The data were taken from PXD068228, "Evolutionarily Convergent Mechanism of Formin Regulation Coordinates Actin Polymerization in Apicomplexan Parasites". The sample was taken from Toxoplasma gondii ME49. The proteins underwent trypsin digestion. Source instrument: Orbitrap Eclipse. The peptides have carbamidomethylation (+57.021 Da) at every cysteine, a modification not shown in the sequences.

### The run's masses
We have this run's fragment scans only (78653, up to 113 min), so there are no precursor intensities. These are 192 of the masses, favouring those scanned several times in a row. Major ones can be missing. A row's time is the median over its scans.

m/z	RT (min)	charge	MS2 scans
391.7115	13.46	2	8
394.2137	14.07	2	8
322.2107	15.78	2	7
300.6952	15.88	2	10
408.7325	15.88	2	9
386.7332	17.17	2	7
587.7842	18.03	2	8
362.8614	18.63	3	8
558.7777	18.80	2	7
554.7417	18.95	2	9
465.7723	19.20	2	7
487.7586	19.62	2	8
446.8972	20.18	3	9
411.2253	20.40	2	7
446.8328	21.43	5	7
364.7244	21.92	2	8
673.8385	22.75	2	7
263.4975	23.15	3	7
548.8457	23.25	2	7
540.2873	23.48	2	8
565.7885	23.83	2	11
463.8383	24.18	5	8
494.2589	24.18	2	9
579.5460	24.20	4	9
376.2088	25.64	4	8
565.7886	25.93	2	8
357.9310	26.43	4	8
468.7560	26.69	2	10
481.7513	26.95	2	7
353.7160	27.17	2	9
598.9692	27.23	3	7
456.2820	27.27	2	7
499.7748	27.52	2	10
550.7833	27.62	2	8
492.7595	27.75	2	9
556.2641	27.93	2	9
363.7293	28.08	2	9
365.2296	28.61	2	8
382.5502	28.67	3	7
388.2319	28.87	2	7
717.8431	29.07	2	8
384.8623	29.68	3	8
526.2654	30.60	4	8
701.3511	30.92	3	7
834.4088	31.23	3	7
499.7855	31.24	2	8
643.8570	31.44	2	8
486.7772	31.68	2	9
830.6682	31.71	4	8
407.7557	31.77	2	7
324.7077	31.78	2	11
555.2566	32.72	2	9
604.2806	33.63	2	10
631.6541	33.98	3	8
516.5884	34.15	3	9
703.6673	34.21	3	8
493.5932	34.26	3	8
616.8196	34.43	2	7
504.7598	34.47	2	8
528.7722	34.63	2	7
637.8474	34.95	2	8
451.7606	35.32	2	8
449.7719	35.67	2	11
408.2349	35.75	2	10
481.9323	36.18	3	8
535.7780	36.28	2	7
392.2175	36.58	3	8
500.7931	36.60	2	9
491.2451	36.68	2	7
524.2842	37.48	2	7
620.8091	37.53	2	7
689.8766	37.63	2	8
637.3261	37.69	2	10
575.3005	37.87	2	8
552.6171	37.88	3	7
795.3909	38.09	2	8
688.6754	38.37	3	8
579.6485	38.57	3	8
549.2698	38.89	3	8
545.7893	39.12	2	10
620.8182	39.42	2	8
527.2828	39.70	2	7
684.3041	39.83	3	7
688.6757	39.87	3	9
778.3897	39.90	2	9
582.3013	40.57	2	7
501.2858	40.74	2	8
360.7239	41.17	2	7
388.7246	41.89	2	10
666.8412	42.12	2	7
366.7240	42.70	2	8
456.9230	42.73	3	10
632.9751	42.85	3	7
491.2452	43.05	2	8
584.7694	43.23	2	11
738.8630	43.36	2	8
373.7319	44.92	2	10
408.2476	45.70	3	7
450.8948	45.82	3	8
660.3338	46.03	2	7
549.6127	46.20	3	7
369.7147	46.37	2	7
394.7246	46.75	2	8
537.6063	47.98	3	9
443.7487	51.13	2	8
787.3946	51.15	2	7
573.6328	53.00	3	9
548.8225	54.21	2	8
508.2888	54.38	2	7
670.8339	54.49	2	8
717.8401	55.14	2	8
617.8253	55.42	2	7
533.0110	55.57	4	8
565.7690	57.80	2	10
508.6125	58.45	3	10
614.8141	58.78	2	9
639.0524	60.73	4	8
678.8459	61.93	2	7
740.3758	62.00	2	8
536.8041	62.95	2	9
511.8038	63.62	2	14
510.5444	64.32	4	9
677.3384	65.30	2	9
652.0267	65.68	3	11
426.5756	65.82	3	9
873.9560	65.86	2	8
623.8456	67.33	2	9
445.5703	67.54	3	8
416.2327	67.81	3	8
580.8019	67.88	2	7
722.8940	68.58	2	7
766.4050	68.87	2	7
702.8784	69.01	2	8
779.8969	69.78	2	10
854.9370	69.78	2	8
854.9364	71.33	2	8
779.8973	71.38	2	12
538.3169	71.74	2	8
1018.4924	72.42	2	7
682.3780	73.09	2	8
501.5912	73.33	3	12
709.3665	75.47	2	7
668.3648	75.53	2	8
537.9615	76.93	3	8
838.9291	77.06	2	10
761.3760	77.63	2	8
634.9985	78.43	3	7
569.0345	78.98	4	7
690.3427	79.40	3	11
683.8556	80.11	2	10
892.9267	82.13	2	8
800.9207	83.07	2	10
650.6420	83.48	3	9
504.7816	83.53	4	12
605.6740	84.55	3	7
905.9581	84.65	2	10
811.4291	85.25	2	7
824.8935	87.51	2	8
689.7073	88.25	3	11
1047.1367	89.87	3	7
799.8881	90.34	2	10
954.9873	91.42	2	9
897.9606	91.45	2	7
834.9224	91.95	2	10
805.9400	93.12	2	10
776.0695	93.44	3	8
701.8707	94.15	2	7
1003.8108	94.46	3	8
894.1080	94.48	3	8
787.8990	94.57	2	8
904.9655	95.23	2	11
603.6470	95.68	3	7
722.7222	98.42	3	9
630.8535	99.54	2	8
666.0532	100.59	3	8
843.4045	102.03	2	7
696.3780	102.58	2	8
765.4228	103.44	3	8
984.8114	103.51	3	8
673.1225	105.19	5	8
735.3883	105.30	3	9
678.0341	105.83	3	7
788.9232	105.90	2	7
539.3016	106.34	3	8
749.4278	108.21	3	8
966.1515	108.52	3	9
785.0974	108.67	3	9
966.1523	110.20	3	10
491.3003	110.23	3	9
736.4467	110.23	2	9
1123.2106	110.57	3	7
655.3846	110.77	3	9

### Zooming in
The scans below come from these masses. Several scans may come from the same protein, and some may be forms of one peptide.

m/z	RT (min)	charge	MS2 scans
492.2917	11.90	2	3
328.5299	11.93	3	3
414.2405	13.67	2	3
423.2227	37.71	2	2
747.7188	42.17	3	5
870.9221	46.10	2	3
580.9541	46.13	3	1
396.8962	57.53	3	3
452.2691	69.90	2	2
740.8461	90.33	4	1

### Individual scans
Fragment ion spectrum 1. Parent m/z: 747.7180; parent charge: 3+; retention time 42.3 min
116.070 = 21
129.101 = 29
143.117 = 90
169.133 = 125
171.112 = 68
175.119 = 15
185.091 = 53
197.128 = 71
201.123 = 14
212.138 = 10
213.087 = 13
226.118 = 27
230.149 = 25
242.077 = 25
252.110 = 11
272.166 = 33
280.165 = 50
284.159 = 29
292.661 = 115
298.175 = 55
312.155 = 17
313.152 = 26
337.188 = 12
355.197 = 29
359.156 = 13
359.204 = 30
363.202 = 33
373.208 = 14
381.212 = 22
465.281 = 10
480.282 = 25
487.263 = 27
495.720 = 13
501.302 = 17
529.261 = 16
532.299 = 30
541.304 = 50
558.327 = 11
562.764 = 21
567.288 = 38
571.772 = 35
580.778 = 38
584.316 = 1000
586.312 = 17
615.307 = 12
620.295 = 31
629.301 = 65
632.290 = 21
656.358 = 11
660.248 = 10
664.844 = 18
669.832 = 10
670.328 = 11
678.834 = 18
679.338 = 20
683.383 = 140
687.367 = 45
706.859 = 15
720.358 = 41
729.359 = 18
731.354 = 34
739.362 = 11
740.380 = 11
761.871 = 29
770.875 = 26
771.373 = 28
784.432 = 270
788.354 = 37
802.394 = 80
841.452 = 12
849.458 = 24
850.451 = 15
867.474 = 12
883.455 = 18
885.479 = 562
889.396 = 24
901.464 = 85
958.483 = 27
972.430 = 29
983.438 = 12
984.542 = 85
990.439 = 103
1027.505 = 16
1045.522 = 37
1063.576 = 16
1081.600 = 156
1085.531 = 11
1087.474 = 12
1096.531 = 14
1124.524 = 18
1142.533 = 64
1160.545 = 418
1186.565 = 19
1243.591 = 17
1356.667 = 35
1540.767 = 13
Interpretation: AVTTKGEDVGSDPVTTVPQSPR
ID confidence: 99%
Could also be: none in contention
Protein: Endonuclease/exonuclease/phosphatase family protein (TGME49_249030, A0A125YSS0)
Peak labels:
- y1, 175.12
- y3, 359.20
- y4, 487.26
- y5, 584.32
- y5++, 292.66
- y6, 683.38
- y7, 784.43
- y8, 885.48
- y9, 984.54
- y10, 1081.60
- y10++, 541.30
- b2, 171.11
- b4, 373.21
- b5, 501.30
- b6, 558.33
- b7, 687.37
- b8, 802.39
- b9, 901.46
- b10, 958.48
- b11, 1045.52
- b12, 1160.55
- b12++, 580.78
- b13++, 629.30
- b14, 1356.67
- b14++, 678.83
- b15++, 729.36
- y5-NH3, 567.29
- y8-H2O, 867.47
- y10-H2O++, 532.30
- b4-H2O, 355.20
- b9-H2O, 883.46
- b11-H2O, 1027.51
- b12-H2O, 1142.53
- b12-H2O++, 571.77
- b13-H2O++, 620.30
- b14-H2O++, 669.83
- b15-H2O++, 720.36
- b16-H2O++, 770.88
- b16-NH3++, 771.37
- a2, 143.12
- int. PV-CO, 169.13
- int. SP, 185.09
- int. PV, 197.13
- int. VT, 201.12
- int. TK-H2O, 212.14
- int. DP, 213.09
- int. PQ, 226.12
- int. TK, 230.15
- int. PVT-H2O, 280.17
- int. PVT, 298.18
- int. DPV, 312.16
- int. PQS, 313.15
- int. DVGS, 359.16
- b14-H2O++ 13C, 670.33
- b14++ 13C, 679.34

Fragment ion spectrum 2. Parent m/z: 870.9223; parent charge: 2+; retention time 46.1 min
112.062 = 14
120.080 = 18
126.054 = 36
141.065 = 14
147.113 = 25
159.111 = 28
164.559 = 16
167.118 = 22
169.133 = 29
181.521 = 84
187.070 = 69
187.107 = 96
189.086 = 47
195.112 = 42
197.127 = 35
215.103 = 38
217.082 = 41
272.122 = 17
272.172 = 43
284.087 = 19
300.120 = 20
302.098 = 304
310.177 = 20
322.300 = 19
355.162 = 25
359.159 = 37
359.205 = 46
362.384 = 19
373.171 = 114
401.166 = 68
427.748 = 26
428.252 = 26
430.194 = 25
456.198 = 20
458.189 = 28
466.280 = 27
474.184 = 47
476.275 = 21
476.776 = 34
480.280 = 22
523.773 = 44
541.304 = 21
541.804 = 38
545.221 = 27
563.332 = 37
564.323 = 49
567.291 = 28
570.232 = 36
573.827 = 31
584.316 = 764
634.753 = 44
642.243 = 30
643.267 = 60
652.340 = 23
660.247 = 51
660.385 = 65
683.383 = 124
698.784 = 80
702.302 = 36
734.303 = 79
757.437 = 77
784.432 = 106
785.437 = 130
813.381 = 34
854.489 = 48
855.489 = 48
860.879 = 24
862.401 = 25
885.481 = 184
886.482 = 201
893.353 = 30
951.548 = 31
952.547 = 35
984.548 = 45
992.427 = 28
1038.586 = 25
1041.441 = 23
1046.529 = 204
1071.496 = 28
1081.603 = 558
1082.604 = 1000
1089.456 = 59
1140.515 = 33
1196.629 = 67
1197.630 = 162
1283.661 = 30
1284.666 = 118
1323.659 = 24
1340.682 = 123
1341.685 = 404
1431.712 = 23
Compared with scan 1, the neutral mass is about 500.30 Da lighter. Shared peaks include that scan's y3, y5, y6, y7, y8, y9, y10 and y10++. Shifted by that mass: scan 1's b7 to 187.07 (b2 here), b8 to 302.10 (b3 here), b9 to 401.17 (b4 here), b10 to 458.19 (b5 here), b11 to 545.22 (b6 here).
Interpretation: GEDVGSDPVTTVPQSPR
ID confidence: 99%
Could also be: none in contention
Protein: Endonuclease/exonuclease/phosphatase family protein (TGME49_249030, A0A125YSS0)
Peak labels:
- y2, 272.17
- y3, 359.21
- y5, 584.32
- y6, 683.38
- y7, 784.43
- y8, 885.48
- y9, 984.55
- y10, 1081.60
- y10++, 541.30
- y11, 1196.63
- y12, 1283.66
- y13, 1340.68
- b2, 187.07
- b3, 302.10
- b4, 401.17
- b5, 458.19
- b6, 545.22
- b7, 660.25
- y5-NH3, 567.29
- y13-NH3, 1323.66
- b3-H2O, 284.09
- b7-H2O, 642.24
- a4, 373.17
- a5, 430.19
- int. DVG, 272.12
- int. SDP, 300.12
- int. DVGS, 359.16
- y8 13C, 886.48
Probably mixed in: SETSLNDSETNADADQRHPAPPPPPPPPPPPPR, charge 4, m/z 870.42; its peaks: b2 217.08, y4 466.28, y5 563.33, y6 660.39, y7 757.44, y8 854.49, y9 951.55

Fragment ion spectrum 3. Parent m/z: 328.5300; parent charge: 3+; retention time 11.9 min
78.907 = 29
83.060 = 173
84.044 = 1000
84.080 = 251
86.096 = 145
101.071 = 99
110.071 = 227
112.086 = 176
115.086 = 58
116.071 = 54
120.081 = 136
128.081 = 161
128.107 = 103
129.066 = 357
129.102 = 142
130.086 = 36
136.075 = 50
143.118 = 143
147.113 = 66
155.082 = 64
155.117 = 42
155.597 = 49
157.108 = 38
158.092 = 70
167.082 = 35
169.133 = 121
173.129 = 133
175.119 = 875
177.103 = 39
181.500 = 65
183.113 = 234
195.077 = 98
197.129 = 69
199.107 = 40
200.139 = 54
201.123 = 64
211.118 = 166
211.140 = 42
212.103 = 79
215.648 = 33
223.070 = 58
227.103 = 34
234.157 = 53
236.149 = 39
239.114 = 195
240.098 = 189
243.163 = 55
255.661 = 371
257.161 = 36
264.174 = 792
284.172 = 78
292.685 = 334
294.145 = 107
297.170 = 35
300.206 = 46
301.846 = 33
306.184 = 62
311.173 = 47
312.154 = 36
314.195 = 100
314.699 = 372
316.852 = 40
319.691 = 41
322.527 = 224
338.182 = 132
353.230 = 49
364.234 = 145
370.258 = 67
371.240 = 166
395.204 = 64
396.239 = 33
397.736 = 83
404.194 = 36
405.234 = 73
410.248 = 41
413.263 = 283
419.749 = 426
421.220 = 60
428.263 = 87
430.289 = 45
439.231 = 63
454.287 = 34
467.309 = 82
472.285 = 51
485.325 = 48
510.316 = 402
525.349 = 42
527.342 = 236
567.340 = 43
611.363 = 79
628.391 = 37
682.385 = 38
Interpretation: QQVTPVRR
ID confidence: 99%
Could also be: none in contention
Protein: Endonuclease/exonuclease/phosphatase family protein (TGME49_249030, A0A125YSS0)
Peak labels:
- y1, 175.12
- y3, 430.29
- y3++, 215.65
- y4, 527.34
- y4++, 264.17
- y5, 628.39
- y5++, 314.70
- y6++, 364.23
- y7++, 428.26
- b7++, 405.23
- y1-H2O, 157.11
- y1-NH3, 158.09
- y2-NH3, 314.20
- y3-NH3, 413.26
- y4-NH3, 510.32
- y4-NH3++, 255.66
- y5-NH3, 611.36
- y5-NH3++, 306.18
- y7-NH3++, 419.75
- b2-H2O, 239.11
- b2-NH3, 240.10
- b3-H2O, 338.18
- b4-H2O, 439.23
- a1, 101.07
- p-H2O+++, 322.53
- int. PV-CO, 169.13
- int. VT-CO, 173.13
- int. VT-H2O, 183.11
- int. PV, 197.13
- int. TP, 199.11
- int. VT, 201.12
- int. PVR, 353.23
- immonium Q-NH3, 84.04
- immonium R-NH3, 112.09

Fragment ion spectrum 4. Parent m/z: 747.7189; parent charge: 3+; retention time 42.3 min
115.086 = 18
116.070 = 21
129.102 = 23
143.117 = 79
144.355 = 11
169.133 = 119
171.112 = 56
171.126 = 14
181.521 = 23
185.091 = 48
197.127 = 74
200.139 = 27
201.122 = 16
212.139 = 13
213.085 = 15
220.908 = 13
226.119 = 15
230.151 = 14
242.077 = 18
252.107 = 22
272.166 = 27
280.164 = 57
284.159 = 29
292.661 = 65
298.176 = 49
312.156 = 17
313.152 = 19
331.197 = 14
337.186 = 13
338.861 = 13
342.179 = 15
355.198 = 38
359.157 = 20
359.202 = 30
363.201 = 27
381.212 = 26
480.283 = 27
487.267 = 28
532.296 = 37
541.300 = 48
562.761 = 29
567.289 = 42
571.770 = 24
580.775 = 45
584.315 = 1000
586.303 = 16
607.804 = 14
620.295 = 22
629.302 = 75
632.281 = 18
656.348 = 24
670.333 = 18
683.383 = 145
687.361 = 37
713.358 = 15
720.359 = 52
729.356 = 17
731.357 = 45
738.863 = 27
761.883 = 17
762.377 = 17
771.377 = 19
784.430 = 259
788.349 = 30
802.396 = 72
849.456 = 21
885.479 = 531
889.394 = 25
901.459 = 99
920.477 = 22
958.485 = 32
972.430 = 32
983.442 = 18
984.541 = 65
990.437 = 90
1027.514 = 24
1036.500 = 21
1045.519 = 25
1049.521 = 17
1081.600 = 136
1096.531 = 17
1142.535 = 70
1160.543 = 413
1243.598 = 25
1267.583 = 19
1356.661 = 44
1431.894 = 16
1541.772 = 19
Same precursor as scan 1 and at about the same time. The peaks in common include that scan's y5, y5++, y6, y7, y8, y9, y10 and y10++.
Interpretation: AVTTKGEDVGSDPVTTVPQSPR
ID confidence: 99%
Could also be: none in contention
Protein: Endonuclease/exonuclease/phosphatase family protein (TGME49_249030, A0A125YSS0)
Peak labels:
- y3, 359.20
- y4, 487.27
- y5, 584.32
- y5++, 292.66
- y6, 683.38
- y7, 784.43
- y8, 885.48
- y9, 984.54
- y10, 1081.60
- y10++, 541.30
- b2, 171.11
- b7, 687.36
- b8, 802.40
- b9, 901.46
- b10, 958.49
- b11, 1045.52
- b12, 1160.54
- b12++, 580.78
- b13++, 629.30
- b14, 1356.66
- b15++, 729.36
- y3-NH3, 342.18
- y5-NH3, 567.29
- y10-H2O++, 532.30
- b4-H2O, 355.20
- b7-NH3, 670.33
- b11-H2O, 1027.51
- b12-H2O, 1142.54
- b12-H2O++, 571.77
- b13-H2O++, 620.30
- b15-H2O++, 720.36
- b16-NH3++, 771.38
- a2, 143.12
- int. PV-CO, 169.13
- int. SP, 185.09
- int. PV, 197.13
- int. VT, 201.12
- int. TK-H2O, 212.14
- int. DP, 213.09
- int. PQ, 226.12
- int. TK, 230.15
- int. PVT-H2O, 280.16
- int. PVT, 298.18
- int. DPV, 312.16
- int. PQS, 313.15
- int. TTK, 331.20
- int. DVGS, 359.16

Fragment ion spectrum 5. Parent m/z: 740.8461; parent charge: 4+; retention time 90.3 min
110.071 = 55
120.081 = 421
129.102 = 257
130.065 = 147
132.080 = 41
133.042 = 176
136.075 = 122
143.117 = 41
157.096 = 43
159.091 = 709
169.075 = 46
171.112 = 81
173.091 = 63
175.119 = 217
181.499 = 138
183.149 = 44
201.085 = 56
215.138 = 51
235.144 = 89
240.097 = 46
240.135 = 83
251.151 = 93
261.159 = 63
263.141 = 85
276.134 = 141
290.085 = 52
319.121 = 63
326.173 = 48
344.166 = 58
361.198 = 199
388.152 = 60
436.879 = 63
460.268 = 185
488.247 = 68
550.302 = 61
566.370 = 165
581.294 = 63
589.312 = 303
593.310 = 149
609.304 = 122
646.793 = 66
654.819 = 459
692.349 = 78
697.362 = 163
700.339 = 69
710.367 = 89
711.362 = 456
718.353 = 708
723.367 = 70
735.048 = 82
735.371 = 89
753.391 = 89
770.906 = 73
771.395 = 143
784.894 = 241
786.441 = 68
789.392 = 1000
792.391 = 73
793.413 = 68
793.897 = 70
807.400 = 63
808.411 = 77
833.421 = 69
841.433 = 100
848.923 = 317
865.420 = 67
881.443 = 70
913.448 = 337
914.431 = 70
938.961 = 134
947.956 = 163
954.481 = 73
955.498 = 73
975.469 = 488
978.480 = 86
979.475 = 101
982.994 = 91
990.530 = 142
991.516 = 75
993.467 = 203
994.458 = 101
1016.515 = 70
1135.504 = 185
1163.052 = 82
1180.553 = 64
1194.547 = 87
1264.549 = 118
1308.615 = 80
Interpretation: KVSESYRPDVM[Oxidation]IFQECWAEEVWR
ID confidence: 99%
Could also be: none in contention
Protein: Endonuclease/exonuclease/phosphatase family protein (TGME49_249030, A0A125YSS0)
Peak labels:
- y1, 175.12
- y2, 361.20
- y3, 460.27
- y4, 589.31
- y5, 718.35
- y6, 789.39
- y7, 975.47
- y7++, 488.25
- y8, 1135.50
- y9, 1264.55
- b10++, 581.29
- b11, 1308.62
- b11++, 654.82
- b11+++, 436.88
- b12++, 711.36
- b13++, 784.89
- b14++, 848.92
- b15++, 913.45
- b15+++, 609.30
- b16++, 993.47
- y5-H2O, 700.34
- b7-NH3, 833.42
- int. IF, 261.16
- int. FQ, 276.13
- immonium F, 120.08
- immonium C(cam), 133.04
- immonium Y, 136.08
- immonium W, 159.09

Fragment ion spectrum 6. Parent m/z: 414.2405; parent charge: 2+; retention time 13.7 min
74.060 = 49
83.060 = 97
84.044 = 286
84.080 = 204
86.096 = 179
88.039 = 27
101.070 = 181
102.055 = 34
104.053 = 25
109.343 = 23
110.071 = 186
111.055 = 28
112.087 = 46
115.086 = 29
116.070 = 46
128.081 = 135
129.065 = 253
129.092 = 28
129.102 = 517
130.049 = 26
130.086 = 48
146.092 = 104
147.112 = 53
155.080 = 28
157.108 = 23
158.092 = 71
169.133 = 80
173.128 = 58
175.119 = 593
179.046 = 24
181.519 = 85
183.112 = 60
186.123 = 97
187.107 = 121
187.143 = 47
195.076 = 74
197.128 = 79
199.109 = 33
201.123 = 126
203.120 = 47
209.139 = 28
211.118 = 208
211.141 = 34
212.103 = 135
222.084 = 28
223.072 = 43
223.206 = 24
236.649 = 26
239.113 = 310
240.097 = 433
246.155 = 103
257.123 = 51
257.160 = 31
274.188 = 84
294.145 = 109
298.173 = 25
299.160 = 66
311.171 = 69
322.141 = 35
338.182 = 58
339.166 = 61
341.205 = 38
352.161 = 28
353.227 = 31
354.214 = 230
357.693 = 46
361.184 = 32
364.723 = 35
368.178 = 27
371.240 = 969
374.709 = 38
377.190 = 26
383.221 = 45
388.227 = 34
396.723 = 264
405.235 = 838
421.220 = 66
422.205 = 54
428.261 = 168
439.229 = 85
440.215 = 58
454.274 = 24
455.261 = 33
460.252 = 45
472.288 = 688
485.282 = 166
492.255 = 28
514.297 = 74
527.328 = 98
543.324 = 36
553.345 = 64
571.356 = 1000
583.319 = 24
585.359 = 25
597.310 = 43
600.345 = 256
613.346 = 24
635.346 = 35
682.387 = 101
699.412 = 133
Relative to scan 3, this peptide measures about 156.10 Da lighter. Recurring here: scan 3's y1. Moved by the same mass, divided by the ion's charge: scan 3's y3 to 274.19 (y2 here), y4 to 371.24 (y3 here), y5 to 472.29 (y4 here), y5++ to 236.65 (y4++ here).
Interpretation: QQVTPVR
ID confidence: 99%
Could also be: none in contention
Protein: Endonuclease/exonuclease/phosphatase family protein (TGME49_249030, A0A125YSS0)
Peak labels:
- y1, 175.12
- y2, 274.19
- y3, 371.24
- y4, 472.29
- y4++, 236.65
- y5, 571.36
- y6, 699.41
- b2, 257.12
- y1-H2O, 157.11
- y1-NH3, 158.09
- y2-NH3, 257.16
- y3-H2O, 353.23
- y3-NH3, 354.21
- y4-H2O, 454.27
- y4-NH3, 455.26
- y5-H2O, 553.35
- y6-NH3, 682.39
- y6-H2O++, 341.21
- b2-H2O, 239.11
- b2-NH3, 240.10
- b3-H2O, 338.18
- b3-NH3, 339.17
- b4-H2O, 439.23
- b4-NH3, 440.22
- b6-H2O, 635.35
- a1, 101.07
- p-H2O++, 405.24
- int. PV-CO, 169.13
- int. VT-CO, 173.13
- int. VT-H2O, 183.11
- int. PV, 197.13
- int. TP, 199.11
- int. VT, 201.12
- immonium T, 74.06
- immonium Q-NH3, 84.04
- immonium R-NH3, 112.09

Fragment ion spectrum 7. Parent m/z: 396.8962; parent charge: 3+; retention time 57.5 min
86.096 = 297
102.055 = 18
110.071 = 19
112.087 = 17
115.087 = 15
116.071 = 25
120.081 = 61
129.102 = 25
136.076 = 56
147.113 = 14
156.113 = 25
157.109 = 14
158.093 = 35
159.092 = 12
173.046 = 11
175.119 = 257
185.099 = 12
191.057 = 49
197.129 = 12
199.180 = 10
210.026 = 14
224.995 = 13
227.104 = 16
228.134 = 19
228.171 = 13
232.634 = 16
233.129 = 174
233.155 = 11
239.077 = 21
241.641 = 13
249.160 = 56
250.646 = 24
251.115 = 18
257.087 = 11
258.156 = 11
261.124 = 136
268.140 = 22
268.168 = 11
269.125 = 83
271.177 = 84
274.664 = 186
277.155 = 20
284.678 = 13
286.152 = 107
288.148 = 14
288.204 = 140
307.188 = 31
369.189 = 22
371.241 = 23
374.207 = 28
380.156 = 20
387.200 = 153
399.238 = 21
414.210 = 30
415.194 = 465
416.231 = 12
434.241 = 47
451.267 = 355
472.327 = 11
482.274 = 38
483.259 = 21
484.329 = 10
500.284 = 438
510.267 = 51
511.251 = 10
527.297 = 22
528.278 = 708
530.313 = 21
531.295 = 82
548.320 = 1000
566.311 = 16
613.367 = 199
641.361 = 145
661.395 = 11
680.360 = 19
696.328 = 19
Interpretation: ERELLPYLR
ID confidence: 99%
Could also be: none in contention
Protein: Endonuclease/exonuclease/phosphatase family protein (TGME49_249030, A0A125YSS0)
Peak labels:
- y1, 175.12
- y2, 288.20
- y3, 451.27
- y4, 548.32
- y4++, 274.66
- b2, 286.15
- b3, 415.19
- b4, 528.28
- b5, 641.36
- y1-H2O, 157.11
- y1-NH3, 158.09
- y2-NH3, 271.18
- y3-NH3, 434.24
- y4-H2O, 530.31
- y4-NH3, 531.30
- b2-H2O, 268.14
- b2-NH3, 269.13
- b4-H2O, 510.27
- b4-NH3, 511.25
- a1, 102.06
- a2, 258.16
- a3, 387.20
- a4, 500.28
- a5, 613.37
- int. PY-CO, 233.13
- int. YL-CO, 249.16
- int. PY, 261.12
- int. YL, 277.16
- int. LPY, 374.21
- int. REL, 399.24
- immonium L/I, 86.10
- immonium R-NH3, 112.09
- immonium Y, 136.08

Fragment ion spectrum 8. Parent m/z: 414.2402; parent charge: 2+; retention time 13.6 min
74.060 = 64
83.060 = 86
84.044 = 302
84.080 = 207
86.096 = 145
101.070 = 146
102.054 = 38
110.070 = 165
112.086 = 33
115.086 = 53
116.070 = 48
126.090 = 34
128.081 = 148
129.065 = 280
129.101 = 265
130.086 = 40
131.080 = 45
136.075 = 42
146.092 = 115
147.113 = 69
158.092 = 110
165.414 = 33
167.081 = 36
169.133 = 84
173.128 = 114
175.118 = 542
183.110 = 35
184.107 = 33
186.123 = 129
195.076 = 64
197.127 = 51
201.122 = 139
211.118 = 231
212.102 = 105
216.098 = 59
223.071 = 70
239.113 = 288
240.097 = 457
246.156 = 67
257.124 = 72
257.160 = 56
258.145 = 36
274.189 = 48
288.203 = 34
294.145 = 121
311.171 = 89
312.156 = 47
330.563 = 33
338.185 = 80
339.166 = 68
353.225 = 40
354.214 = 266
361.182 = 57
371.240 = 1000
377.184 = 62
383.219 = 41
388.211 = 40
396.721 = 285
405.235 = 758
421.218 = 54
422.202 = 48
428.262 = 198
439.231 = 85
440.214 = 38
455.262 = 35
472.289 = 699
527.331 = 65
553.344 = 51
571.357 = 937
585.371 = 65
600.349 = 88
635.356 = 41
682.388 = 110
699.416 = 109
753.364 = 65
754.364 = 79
Same precursor as scan 6 and at about the same time. Recurring here: that scan's b2, y1, y2, y3, y4, y5 and y6.
Interpretation: QQVTPVR
ID confidence: 99%
Could also be: none in contention
Protein: Endonuclease/exonuclease/phosphatase family protein (TGME49_249030, A0A125YSS0)
Peak labels:
- y1, 175.12
- y2, 274.19
- y3, 371.24
- y4, 472.29
- y5, 571.36
- y6, 699.42
- b2, 257.12
- y1-NH3, 158.09
- y2-NH3, 257.16
- y3-NH3, 354.21
- y4-NH3, 455.26
- y5-H2O, 553.34
- y6-NH3, 682.39
- b2-H2O, 239.11
- b2-NH3, 240.10
- b3-H2O, 338.19
- b3-NH3, 339.17
- b4-H2O, 439.23
- b4-NH3, 440.21
- b6-H2O, 635.36
- a1, 101.07
- p-H2O++, 405.24
- int. PV-CO, 169.13
- int. VT-CO, 173.13
- int. PV, 197.13
- int. VT, 201.12
- immonium T, 74.06
- immonium Q-NH3, 84.04
- immonium R-NH3, 112.09

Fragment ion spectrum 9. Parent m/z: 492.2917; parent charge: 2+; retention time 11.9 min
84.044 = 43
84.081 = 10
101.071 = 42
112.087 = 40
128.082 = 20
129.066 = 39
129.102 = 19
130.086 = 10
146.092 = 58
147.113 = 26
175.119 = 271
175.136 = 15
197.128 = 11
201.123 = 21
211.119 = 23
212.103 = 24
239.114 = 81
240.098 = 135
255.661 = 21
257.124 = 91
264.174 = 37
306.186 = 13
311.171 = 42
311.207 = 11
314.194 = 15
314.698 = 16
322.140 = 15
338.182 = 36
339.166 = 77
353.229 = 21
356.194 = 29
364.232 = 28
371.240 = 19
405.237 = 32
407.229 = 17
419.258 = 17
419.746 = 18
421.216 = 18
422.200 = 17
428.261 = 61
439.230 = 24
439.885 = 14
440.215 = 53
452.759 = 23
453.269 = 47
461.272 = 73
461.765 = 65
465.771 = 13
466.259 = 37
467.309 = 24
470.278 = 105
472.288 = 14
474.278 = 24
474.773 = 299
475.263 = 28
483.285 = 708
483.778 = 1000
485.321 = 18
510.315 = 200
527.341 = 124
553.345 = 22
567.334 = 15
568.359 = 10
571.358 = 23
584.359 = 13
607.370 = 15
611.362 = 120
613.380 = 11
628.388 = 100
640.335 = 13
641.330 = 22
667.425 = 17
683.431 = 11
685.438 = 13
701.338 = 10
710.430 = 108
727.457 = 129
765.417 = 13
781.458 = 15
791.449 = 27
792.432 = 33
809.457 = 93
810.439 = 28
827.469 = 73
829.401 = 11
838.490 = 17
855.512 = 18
Same neutral mass as scan 3, at another charge and at about the same time. The peaks in common include that scan's b7++, y1, y4, y4++, y5, y5++, y6++ and y7++.
Interpretation: QQVTPVRR
ID confidence: 99%
Could also be: none in contention
Protein: Endonuclease/exonuclease/phosphatase family protein (TGME49_249030, A0A125YSS0)
Peak labels:
- y1, 175.12
- y4, 527.34
- y4++, 264.17
- y5, 628.39
- y5++, 314.70
- y6, 727.46
- y6++, 364.23
- y7, 855.51
- y7++, 428.26
- b2, 257.12
- b3, 356.19
- b7, 809.46
- b7++, 405.24
- y2-NH3, 314.19
- y4-NH3, 510.32
- y4-NH3++, 255.66
- y5-NH3, 611.36
- y5-NH3++, 306.19
- y6-NH3, 710.43
- y7-NH3, 838.49
- y7-H2O++, 419.26
- y7-NH3++, 419.75
- b2-H2O, 239.11
- b2-NH3, 240.10
- b3-H2O, 338.18
- b3-NH3, 339.17
- b4-H2O, 439.23
- b4-NH3, 440.22
- b7-H2O, 791.45
- b7-NH3, 792.43
- a1, 101.07
- p-H2O++, 483.29
- p-NH3++, 483.78
- int. PV, 197.13
- int. VT, 201.12
- int. PVR, 353.23
- immonium Q-NH3, 84.04
- immonium R-NH3, 112.09

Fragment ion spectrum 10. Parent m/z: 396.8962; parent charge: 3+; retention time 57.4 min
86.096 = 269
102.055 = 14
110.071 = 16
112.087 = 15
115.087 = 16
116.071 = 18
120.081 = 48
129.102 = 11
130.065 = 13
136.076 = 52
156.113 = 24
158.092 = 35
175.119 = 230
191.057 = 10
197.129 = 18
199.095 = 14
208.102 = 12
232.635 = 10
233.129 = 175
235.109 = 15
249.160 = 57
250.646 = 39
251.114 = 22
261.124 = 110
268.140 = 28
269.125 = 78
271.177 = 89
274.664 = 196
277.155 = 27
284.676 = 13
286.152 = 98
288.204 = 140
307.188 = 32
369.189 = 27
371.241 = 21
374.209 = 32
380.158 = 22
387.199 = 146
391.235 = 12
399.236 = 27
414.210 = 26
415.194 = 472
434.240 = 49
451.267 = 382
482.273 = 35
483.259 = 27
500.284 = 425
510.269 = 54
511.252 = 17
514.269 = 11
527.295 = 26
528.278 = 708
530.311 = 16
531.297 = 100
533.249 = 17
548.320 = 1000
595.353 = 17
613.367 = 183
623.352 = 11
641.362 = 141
The same precursor as scan 7 and at about the same time. Shared peaks include that scan's b3, b4, b5, y1, y2, y3, y4 and y4++.
Interpretation: ERELLPYLR
ID confidence: 99%
Could also be: none in contention
Protein: Endonuclease/exonuclease/phosphatase family protein (TGME49_249030, A0A125YSS0)
Peak labels:
- y1, 175.12
- y2, 288.20
- y3, 451.27
- y4, 548.32
- y4++, 274.66
- b2, 286.15
- b3, 415.19
- b3++, 208.10
- b4, 528.28
- b5, 641.36
- y1-NH3, 158.09
- y2-NH3, 271.18
- y3-NH3, 434.24
- y4-H2O, 530.31
- y4-NH3, 531.30
- b2-H2O, 268.14
- b2-NH3, 269.13
- b3-H2O++, 199.10
- b4-H2O, 510.27
- b4-NH3, 511.25
- b5-H2O, 623.35
- a1, 102.06
- a3, 387.20
- a4, 500.28
- a5, 613.37
- int. PY-CO, 233.13
- int. YL-CO, 249.16
- int. PY, 261.12
- int. YL, 277.16
- int. LPY, 374.21
- int. REL, 399.24
- immonium L/I, 86.10
- immonium R-NH3, 112.09
- immonium Y, 136.08

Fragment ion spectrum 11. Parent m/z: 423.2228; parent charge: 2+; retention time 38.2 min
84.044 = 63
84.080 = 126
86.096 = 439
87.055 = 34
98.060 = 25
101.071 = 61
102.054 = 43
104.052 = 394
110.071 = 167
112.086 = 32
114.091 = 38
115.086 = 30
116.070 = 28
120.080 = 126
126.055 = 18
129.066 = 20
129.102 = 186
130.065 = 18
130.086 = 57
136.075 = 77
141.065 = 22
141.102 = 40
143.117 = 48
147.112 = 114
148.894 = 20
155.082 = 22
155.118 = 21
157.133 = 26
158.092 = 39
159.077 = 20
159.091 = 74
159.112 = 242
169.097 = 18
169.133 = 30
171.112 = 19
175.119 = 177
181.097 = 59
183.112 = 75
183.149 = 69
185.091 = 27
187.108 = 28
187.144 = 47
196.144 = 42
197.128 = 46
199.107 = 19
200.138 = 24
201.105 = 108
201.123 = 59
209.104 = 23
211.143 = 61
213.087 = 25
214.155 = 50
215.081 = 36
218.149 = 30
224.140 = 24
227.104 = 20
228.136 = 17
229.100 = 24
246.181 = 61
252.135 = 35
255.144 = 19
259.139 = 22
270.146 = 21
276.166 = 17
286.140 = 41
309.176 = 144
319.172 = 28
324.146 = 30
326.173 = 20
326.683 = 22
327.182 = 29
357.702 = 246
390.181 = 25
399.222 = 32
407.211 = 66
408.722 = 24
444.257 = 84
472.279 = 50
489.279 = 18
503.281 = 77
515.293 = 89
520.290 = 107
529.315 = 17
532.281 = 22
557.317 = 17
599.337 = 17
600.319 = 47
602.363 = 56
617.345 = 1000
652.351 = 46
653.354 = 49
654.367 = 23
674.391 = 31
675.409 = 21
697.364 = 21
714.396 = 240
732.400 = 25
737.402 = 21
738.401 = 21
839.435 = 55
Interpretation: MPPLMTR
ID confidence: 99%
Could also be: none in contention
Protein: Endonuclease/exonuclease/phosphatase family protein (TGME49_249030, A0A125YSS0)
Peak labels:
- y1, 175.12
- y2, 276.17
- y3, 407.21
- y4, 520.29
- y5, 617.35
- y5++, 309.18
- y6, 714.40
- y6++, 357.70
- b2, 229.10
- y1-NH3, 158.09
- y2-NH3, 259.14
- y3-NH3, 390.18
- y4-NH3++, 252.14
- y5-H2O, 599.34
- y5-NH3, 600.32
- y6-NH3, 697.36
- a2, 201.11
- int. PL-CO, 183.15
- int. PL, 211.14
- immonium L/I, 86.10
- immonium M, 104.05
- immonium R-NH3, 112.09

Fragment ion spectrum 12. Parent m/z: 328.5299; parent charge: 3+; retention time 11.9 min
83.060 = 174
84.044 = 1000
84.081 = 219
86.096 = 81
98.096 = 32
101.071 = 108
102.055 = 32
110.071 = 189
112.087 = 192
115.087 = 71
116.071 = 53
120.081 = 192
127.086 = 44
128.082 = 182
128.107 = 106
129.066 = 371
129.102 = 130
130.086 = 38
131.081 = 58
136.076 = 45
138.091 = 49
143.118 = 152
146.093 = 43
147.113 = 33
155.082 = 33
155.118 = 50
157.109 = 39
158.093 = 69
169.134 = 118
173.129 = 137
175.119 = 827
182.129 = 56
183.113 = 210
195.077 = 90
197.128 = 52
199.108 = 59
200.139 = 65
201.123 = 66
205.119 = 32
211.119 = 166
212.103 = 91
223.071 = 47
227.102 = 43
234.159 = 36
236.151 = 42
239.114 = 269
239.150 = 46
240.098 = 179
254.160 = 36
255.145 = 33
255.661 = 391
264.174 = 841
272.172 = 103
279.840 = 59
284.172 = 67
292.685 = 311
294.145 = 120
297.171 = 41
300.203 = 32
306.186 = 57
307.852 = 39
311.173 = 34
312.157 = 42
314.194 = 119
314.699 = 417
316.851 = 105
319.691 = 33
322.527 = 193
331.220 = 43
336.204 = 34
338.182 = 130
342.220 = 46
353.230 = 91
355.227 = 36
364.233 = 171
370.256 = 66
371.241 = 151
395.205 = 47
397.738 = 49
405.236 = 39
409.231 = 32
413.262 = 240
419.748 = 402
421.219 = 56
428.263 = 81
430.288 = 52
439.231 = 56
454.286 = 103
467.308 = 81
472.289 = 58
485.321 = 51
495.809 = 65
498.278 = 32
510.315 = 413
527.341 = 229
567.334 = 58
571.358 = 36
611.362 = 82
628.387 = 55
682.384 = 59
The same precursor as scan 3 and at about the same time. Shared peaks include scan 3's y1, y3, y4, y4++, y5, y5++, y6++ and y7++.
Interpretation: QQVTPVRR
ID confidence: 99%
Could also be: none in contention
Protein: Endonuclease/exonuclease/phosphatase family protein (TGME49_249030, A0A125YSS0)
Peak labels:
- y1, 175.12
- y2, 331.22
- y3, 430.29
- y4, 527.34
- y4++, 264.17
- y5, 628.39
- y5++, 314.70
- y6++, 364.23
- y7++, 428.26
- b7++, 405.24
- y1-H2O, 157.11
- y1-NH3, 158.09
- y2-NH3, 314.19
- y3-NH3, 413.26
- y4-NH3, 510.32
- y4-NH3++, 255.66
- y5-NH3, 611.36
- y5-NH3++, 306.19
- y6-H2O++, 355.23
- y7-NH3++, 419.75
- b2-H2O, 239.11
- b2-NH3, 240.10
- b3-H2O, 338.18
- b4-H2O, 439.23
- a1, 101.07
- p-H2O+++, 322.53
- int. PV-CO, 169.13
- int. VT-CO, 173.13
- int. VT-H2O, 183.11
- int. PV, 197.13
- int. TP, 199.11
- int. VT, 201.12
- int. PVR, 353.23
- immonium Q-NH3, 84.04
- immonium R-NH3, 112.09

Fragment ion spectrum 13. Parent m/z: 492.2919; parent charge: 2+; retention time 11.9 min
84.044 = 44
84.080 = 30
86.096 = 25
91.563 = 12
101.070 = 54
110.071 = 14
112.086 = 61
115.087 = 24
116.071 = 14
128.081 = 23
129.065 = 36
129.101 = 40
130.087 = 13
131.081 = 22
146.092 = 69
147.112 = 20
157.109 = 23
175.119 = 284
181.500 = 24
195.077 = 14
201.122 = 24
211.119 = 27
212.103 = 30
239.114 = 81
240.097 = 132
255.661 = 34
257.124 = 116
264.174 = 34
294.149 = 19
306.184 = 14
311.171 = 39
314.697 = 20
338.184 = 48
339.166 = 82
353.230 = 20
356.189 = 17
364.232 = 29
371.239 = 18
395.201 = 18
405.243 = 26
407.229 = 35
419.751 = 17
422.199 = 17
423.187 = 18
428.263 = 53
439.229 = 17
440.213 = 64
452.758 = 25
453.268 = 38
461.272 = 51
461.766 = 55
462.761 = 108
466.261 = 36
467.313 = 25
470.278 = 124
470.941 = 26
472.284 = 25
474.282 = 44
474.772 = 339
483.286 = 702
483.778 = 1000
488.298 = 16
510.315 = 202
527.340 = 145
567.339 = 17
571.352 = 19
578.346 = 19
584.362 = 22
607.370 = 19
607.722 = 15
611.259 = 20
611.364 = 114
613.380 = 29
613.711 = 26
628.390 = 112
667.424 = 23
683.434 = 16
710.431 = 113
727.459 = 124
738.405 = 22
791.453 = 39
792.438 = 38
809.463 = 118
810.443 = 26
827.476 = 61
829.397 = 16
Same precursor as scan 9 and at about the same time. Recurring here: scan 9's y1, y4, y4++, y5, y5++, y6, y6++ and y7++.
Interpretation: QQVTPVRR
ID confidence: 99%
Could also be: none in contention
Protein: Endonuclease/exonuclease/phosphatase family protein (TGME49_249030, A0A125YSS0)
Peak labels:
- y1, 175.12
- y4, 527.34
- y4++, 264.17
- y5, 628.39
- y5++, 314.70
- y6, 727.46
- y6++, 364.23
- y7++, 428.26
- b2, 257.12
- b3, 356.19
- b7, 809.46
- y1-H2O, 157.11
- y4-NH3, 510.32
- y4-NH3++, 255.66
- y5-NH3, 611.36
- y5-NH3++, 306.18
- y6-NH3, 710.43
- y7-NH3++, 419.75
- b2-H2O, 239.11
- b2-NH3, 240.10
- b3-H2O, 338.18
- b3-NH3, 339.17
- b4-H2O, 439.23
- b4-NH3, 440.21
- b7-H2O, 791.45
- b7-NH3, 792.44
- a1, 101.07
- p-H2O++, 483.29
- p-NH3++, 483.78
- int. VT, 201.12
- int. PVR, 353.23
- immonium Q-NH3, 84.04
- immonium R-NH3, 112.09

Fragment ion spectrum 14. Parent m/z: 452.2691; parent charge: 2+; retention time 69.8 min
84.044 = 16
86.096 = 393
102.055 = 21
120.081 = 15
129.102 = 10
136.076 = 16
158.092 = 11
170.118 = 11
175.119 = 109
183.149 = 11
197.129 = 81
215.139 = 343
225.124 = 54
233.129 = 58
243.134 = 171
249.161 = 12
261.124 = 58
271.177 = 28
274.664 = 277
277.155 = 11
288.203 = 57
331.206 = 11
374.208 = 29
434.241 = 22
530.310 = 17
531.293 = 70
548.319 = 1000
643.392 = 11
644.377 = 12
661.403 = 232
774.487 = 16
Relative to scan 7, this peptide measures about 285.14 Da lighter. Recurring here: scan 7's y1, y2, y4 and y4++. Shifted by that mass: scan 7's b4 to 243.13 (b2 here).
Interpretation: ELLPYLR
ID confidence: 99%
Could also be: none in contention
Protein: Endonuclease/exonuclease/phosphatase family protein (TGME49_249030, A0A125YSS0)
Peak labels:
- y1, 175.12
- y2, 288.20
- y4, 548.32
- y4++, 274.66
- y5, 661.40
- y5++, 331.21
- y6, 774.49
- b2, 243.13
- y1-NH3, 158.09
- y2-NH3, 271.18
- y3-NH3, 434.24
- y4-H2O, 530.31
- y4-NH3, 531.29
- y5-NH3, 644.38
- b2-H2O, 225.12
- a1, 102.06
- a2, 215.14
- int. PY-CO, 233.13
- int. YL-CO, 249.16
- int. PY, 261.12
- int. YL, 277.16
- int. LPY, 374.21
- immonium E-H2O, 84.04
- immonium L/I, 86.10
- immonium Y, 136.08

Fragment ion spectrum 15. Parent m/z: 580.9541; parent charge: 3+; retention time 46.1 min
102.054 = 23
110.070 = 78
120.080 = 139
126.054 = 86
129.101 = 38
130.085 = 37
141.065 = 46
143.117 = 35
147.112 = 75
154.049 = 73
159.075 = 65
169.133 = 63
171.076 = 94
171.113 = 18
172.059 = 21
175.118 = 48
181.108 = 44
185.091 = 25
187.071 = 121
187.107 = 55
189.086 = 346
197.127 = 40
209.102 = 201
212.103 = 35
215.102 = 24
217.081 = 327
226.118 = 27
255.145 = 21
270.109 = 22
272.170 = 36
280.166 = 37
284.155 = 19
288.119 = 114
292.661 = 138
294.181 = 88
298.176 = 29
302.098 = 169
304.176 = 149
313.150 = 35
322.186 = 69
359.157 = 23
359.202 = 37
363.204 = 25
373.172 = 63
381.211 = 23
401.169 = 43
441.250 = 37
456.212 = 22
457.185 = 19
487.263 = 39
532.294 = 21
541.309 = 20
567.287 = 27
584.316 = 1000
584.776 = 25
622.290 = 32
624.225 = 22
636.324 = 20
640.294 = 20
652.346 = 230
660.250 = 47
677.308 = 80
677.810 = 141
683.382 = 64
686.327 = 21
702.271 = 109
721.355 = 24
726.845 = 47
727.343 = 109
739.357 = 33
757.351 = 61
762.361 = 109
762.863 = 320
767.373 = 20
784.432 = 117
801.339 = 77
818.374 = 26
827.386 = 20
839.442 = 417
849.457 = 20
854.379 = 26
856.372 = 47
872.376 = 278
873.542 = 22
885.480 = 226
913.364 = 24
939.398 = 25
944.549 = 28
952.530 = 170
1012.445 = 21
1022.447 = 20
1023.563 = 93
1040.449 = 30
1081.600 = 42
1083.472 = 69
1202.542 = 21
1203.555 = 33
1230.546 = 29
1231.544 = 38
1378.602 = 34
The same neutral mass as scan 2, in a different charge state and at about the same time. Shared peaks include scan 2's y2, y3, y5, y6, y7, y8, y10 and y10++.
Interpretation: GEDVGSDPVTTVPQSPR
ID confidence: 99%
Could also be: none in contention
Protein: Endonuclease/exonuclease/phosphatase family protein (TGME49_249030, A0A125YSS0)
Peak labels:
- y1, 175.12
- y2, 272.17
- y3, 359.20
- y4, 487.26
- y5, 584.32
- y5++, 292.66
- y6, 683.38
- y7, 784.43
- y8, 885.48
- y10, 1081.60
- y10++, 541.31
- b2, 187.07
- b3, 302.10
- b4, 401.17
- b7, 660.25
- b9, 856.37
- y2-NH3, 255.15
- y5-NH3, 567.29
- y10-H2O++, 532.29
- b10-H2O, 939.40
- b11-H2O, 1040.45
- a2, 159.08
- a4, 373.17
- int. PVT-H2O, 280.17
- int. PVT, 298.18
- int. PQS, 313.15
- int. DVGS, 359.16
- immonium E, 102.05

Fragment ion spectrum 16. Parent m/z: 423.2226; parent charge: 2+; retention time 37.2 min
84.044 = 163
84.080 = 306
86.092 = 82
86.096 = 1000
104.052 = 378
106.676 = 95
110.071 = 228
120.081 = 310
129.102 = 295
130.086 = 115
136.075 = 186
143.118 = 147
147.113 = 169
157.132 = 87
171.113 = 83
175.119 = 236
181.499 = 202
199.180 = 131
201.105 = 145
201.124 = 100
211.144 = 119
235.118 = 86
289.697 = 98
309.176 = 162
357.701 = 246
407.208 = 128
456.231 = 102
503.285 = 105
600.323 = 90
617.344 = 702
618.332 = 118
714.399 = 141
Same precursor as scan 11. Shared peaks include that scan's y1, y3, y5, y5++, y6 and y6++.
Interpretation: MPPLMTR
ID confidence: 90%
Could also be: none in contention
Protein: Endonuclease/exonuclease/phosphatase family protein (TGME49_249030, A0A125YSS0)
Peak labels:
- y1, 175.12
- y3, 407.21
- y5, 617.34
- y5++, 309.18
- y6, 714.40
- y6++, 357.70
- y5-NH3, 600.32
- a2, 201.11
- int. PL, 211.14
- immonium L/I, 86.10
- immonium M, 104.05

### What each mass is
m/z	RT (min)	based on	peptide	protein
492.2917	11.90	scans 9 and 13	QQVTPVRR	Endonuclease/exonuclease/phosphatase family protein (A0A125YSS0)
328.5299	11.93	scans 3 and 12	QQVTPVRR	Endonuclease/exonuclease/phosphatase family protein (A0A125YSS0)
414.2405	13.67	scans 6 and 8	QQVTPVR	Endonuclease/exonuclease/phosphatase family protein (A0A125YSS0)
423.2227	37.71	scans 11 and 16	MPPLMTR	Endonuclease/exonuclease/phosphatase family protein (A0A125YSS0)
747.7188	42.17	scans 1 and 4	AVTTKGEDVGSDPVTTVPQSPR	Endonuclease/exonuclease/phosphatase family protein (A0A125YSS0)
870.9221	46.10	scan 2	GEDVGSDPVTTVPQSPR	Endonuclease/exonuclease/phosphatase family protein (A0A125YSS0)
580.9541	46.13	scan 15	GEDVGSDPVTTVPQSPR	Endonuclease/exonuclease/phosphatase family protein (A0A125YSS0)
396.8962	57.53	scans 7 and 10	ERELLPYLR	Endonuclease/exonuclease/phosphatase family protein (A0A125YSS0)
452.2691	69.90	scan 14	ELLPYLR	Endonuclease/exonuclease/phosphatase family protein (A0A125YSS0)
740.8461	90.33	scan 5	KVSESYRPDVM[Oxidation]IFQECWAEEVWR	Endonuclease/exonuclease/phosphatase family protein (A0A125YSS0)

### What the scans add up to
- Scans 1, 2, 3, 4, 5, 6, 7, 8, 9, 10, 11, 12, 13, 14, 15 and 16: 8 peptides of Endonuclease/exonuclease/phosphatase family protein (TGME49_249030, A0A125YSS0). These scans cover residues 16-23, 43-64, 68-74 and 114-145 of its 541 residues.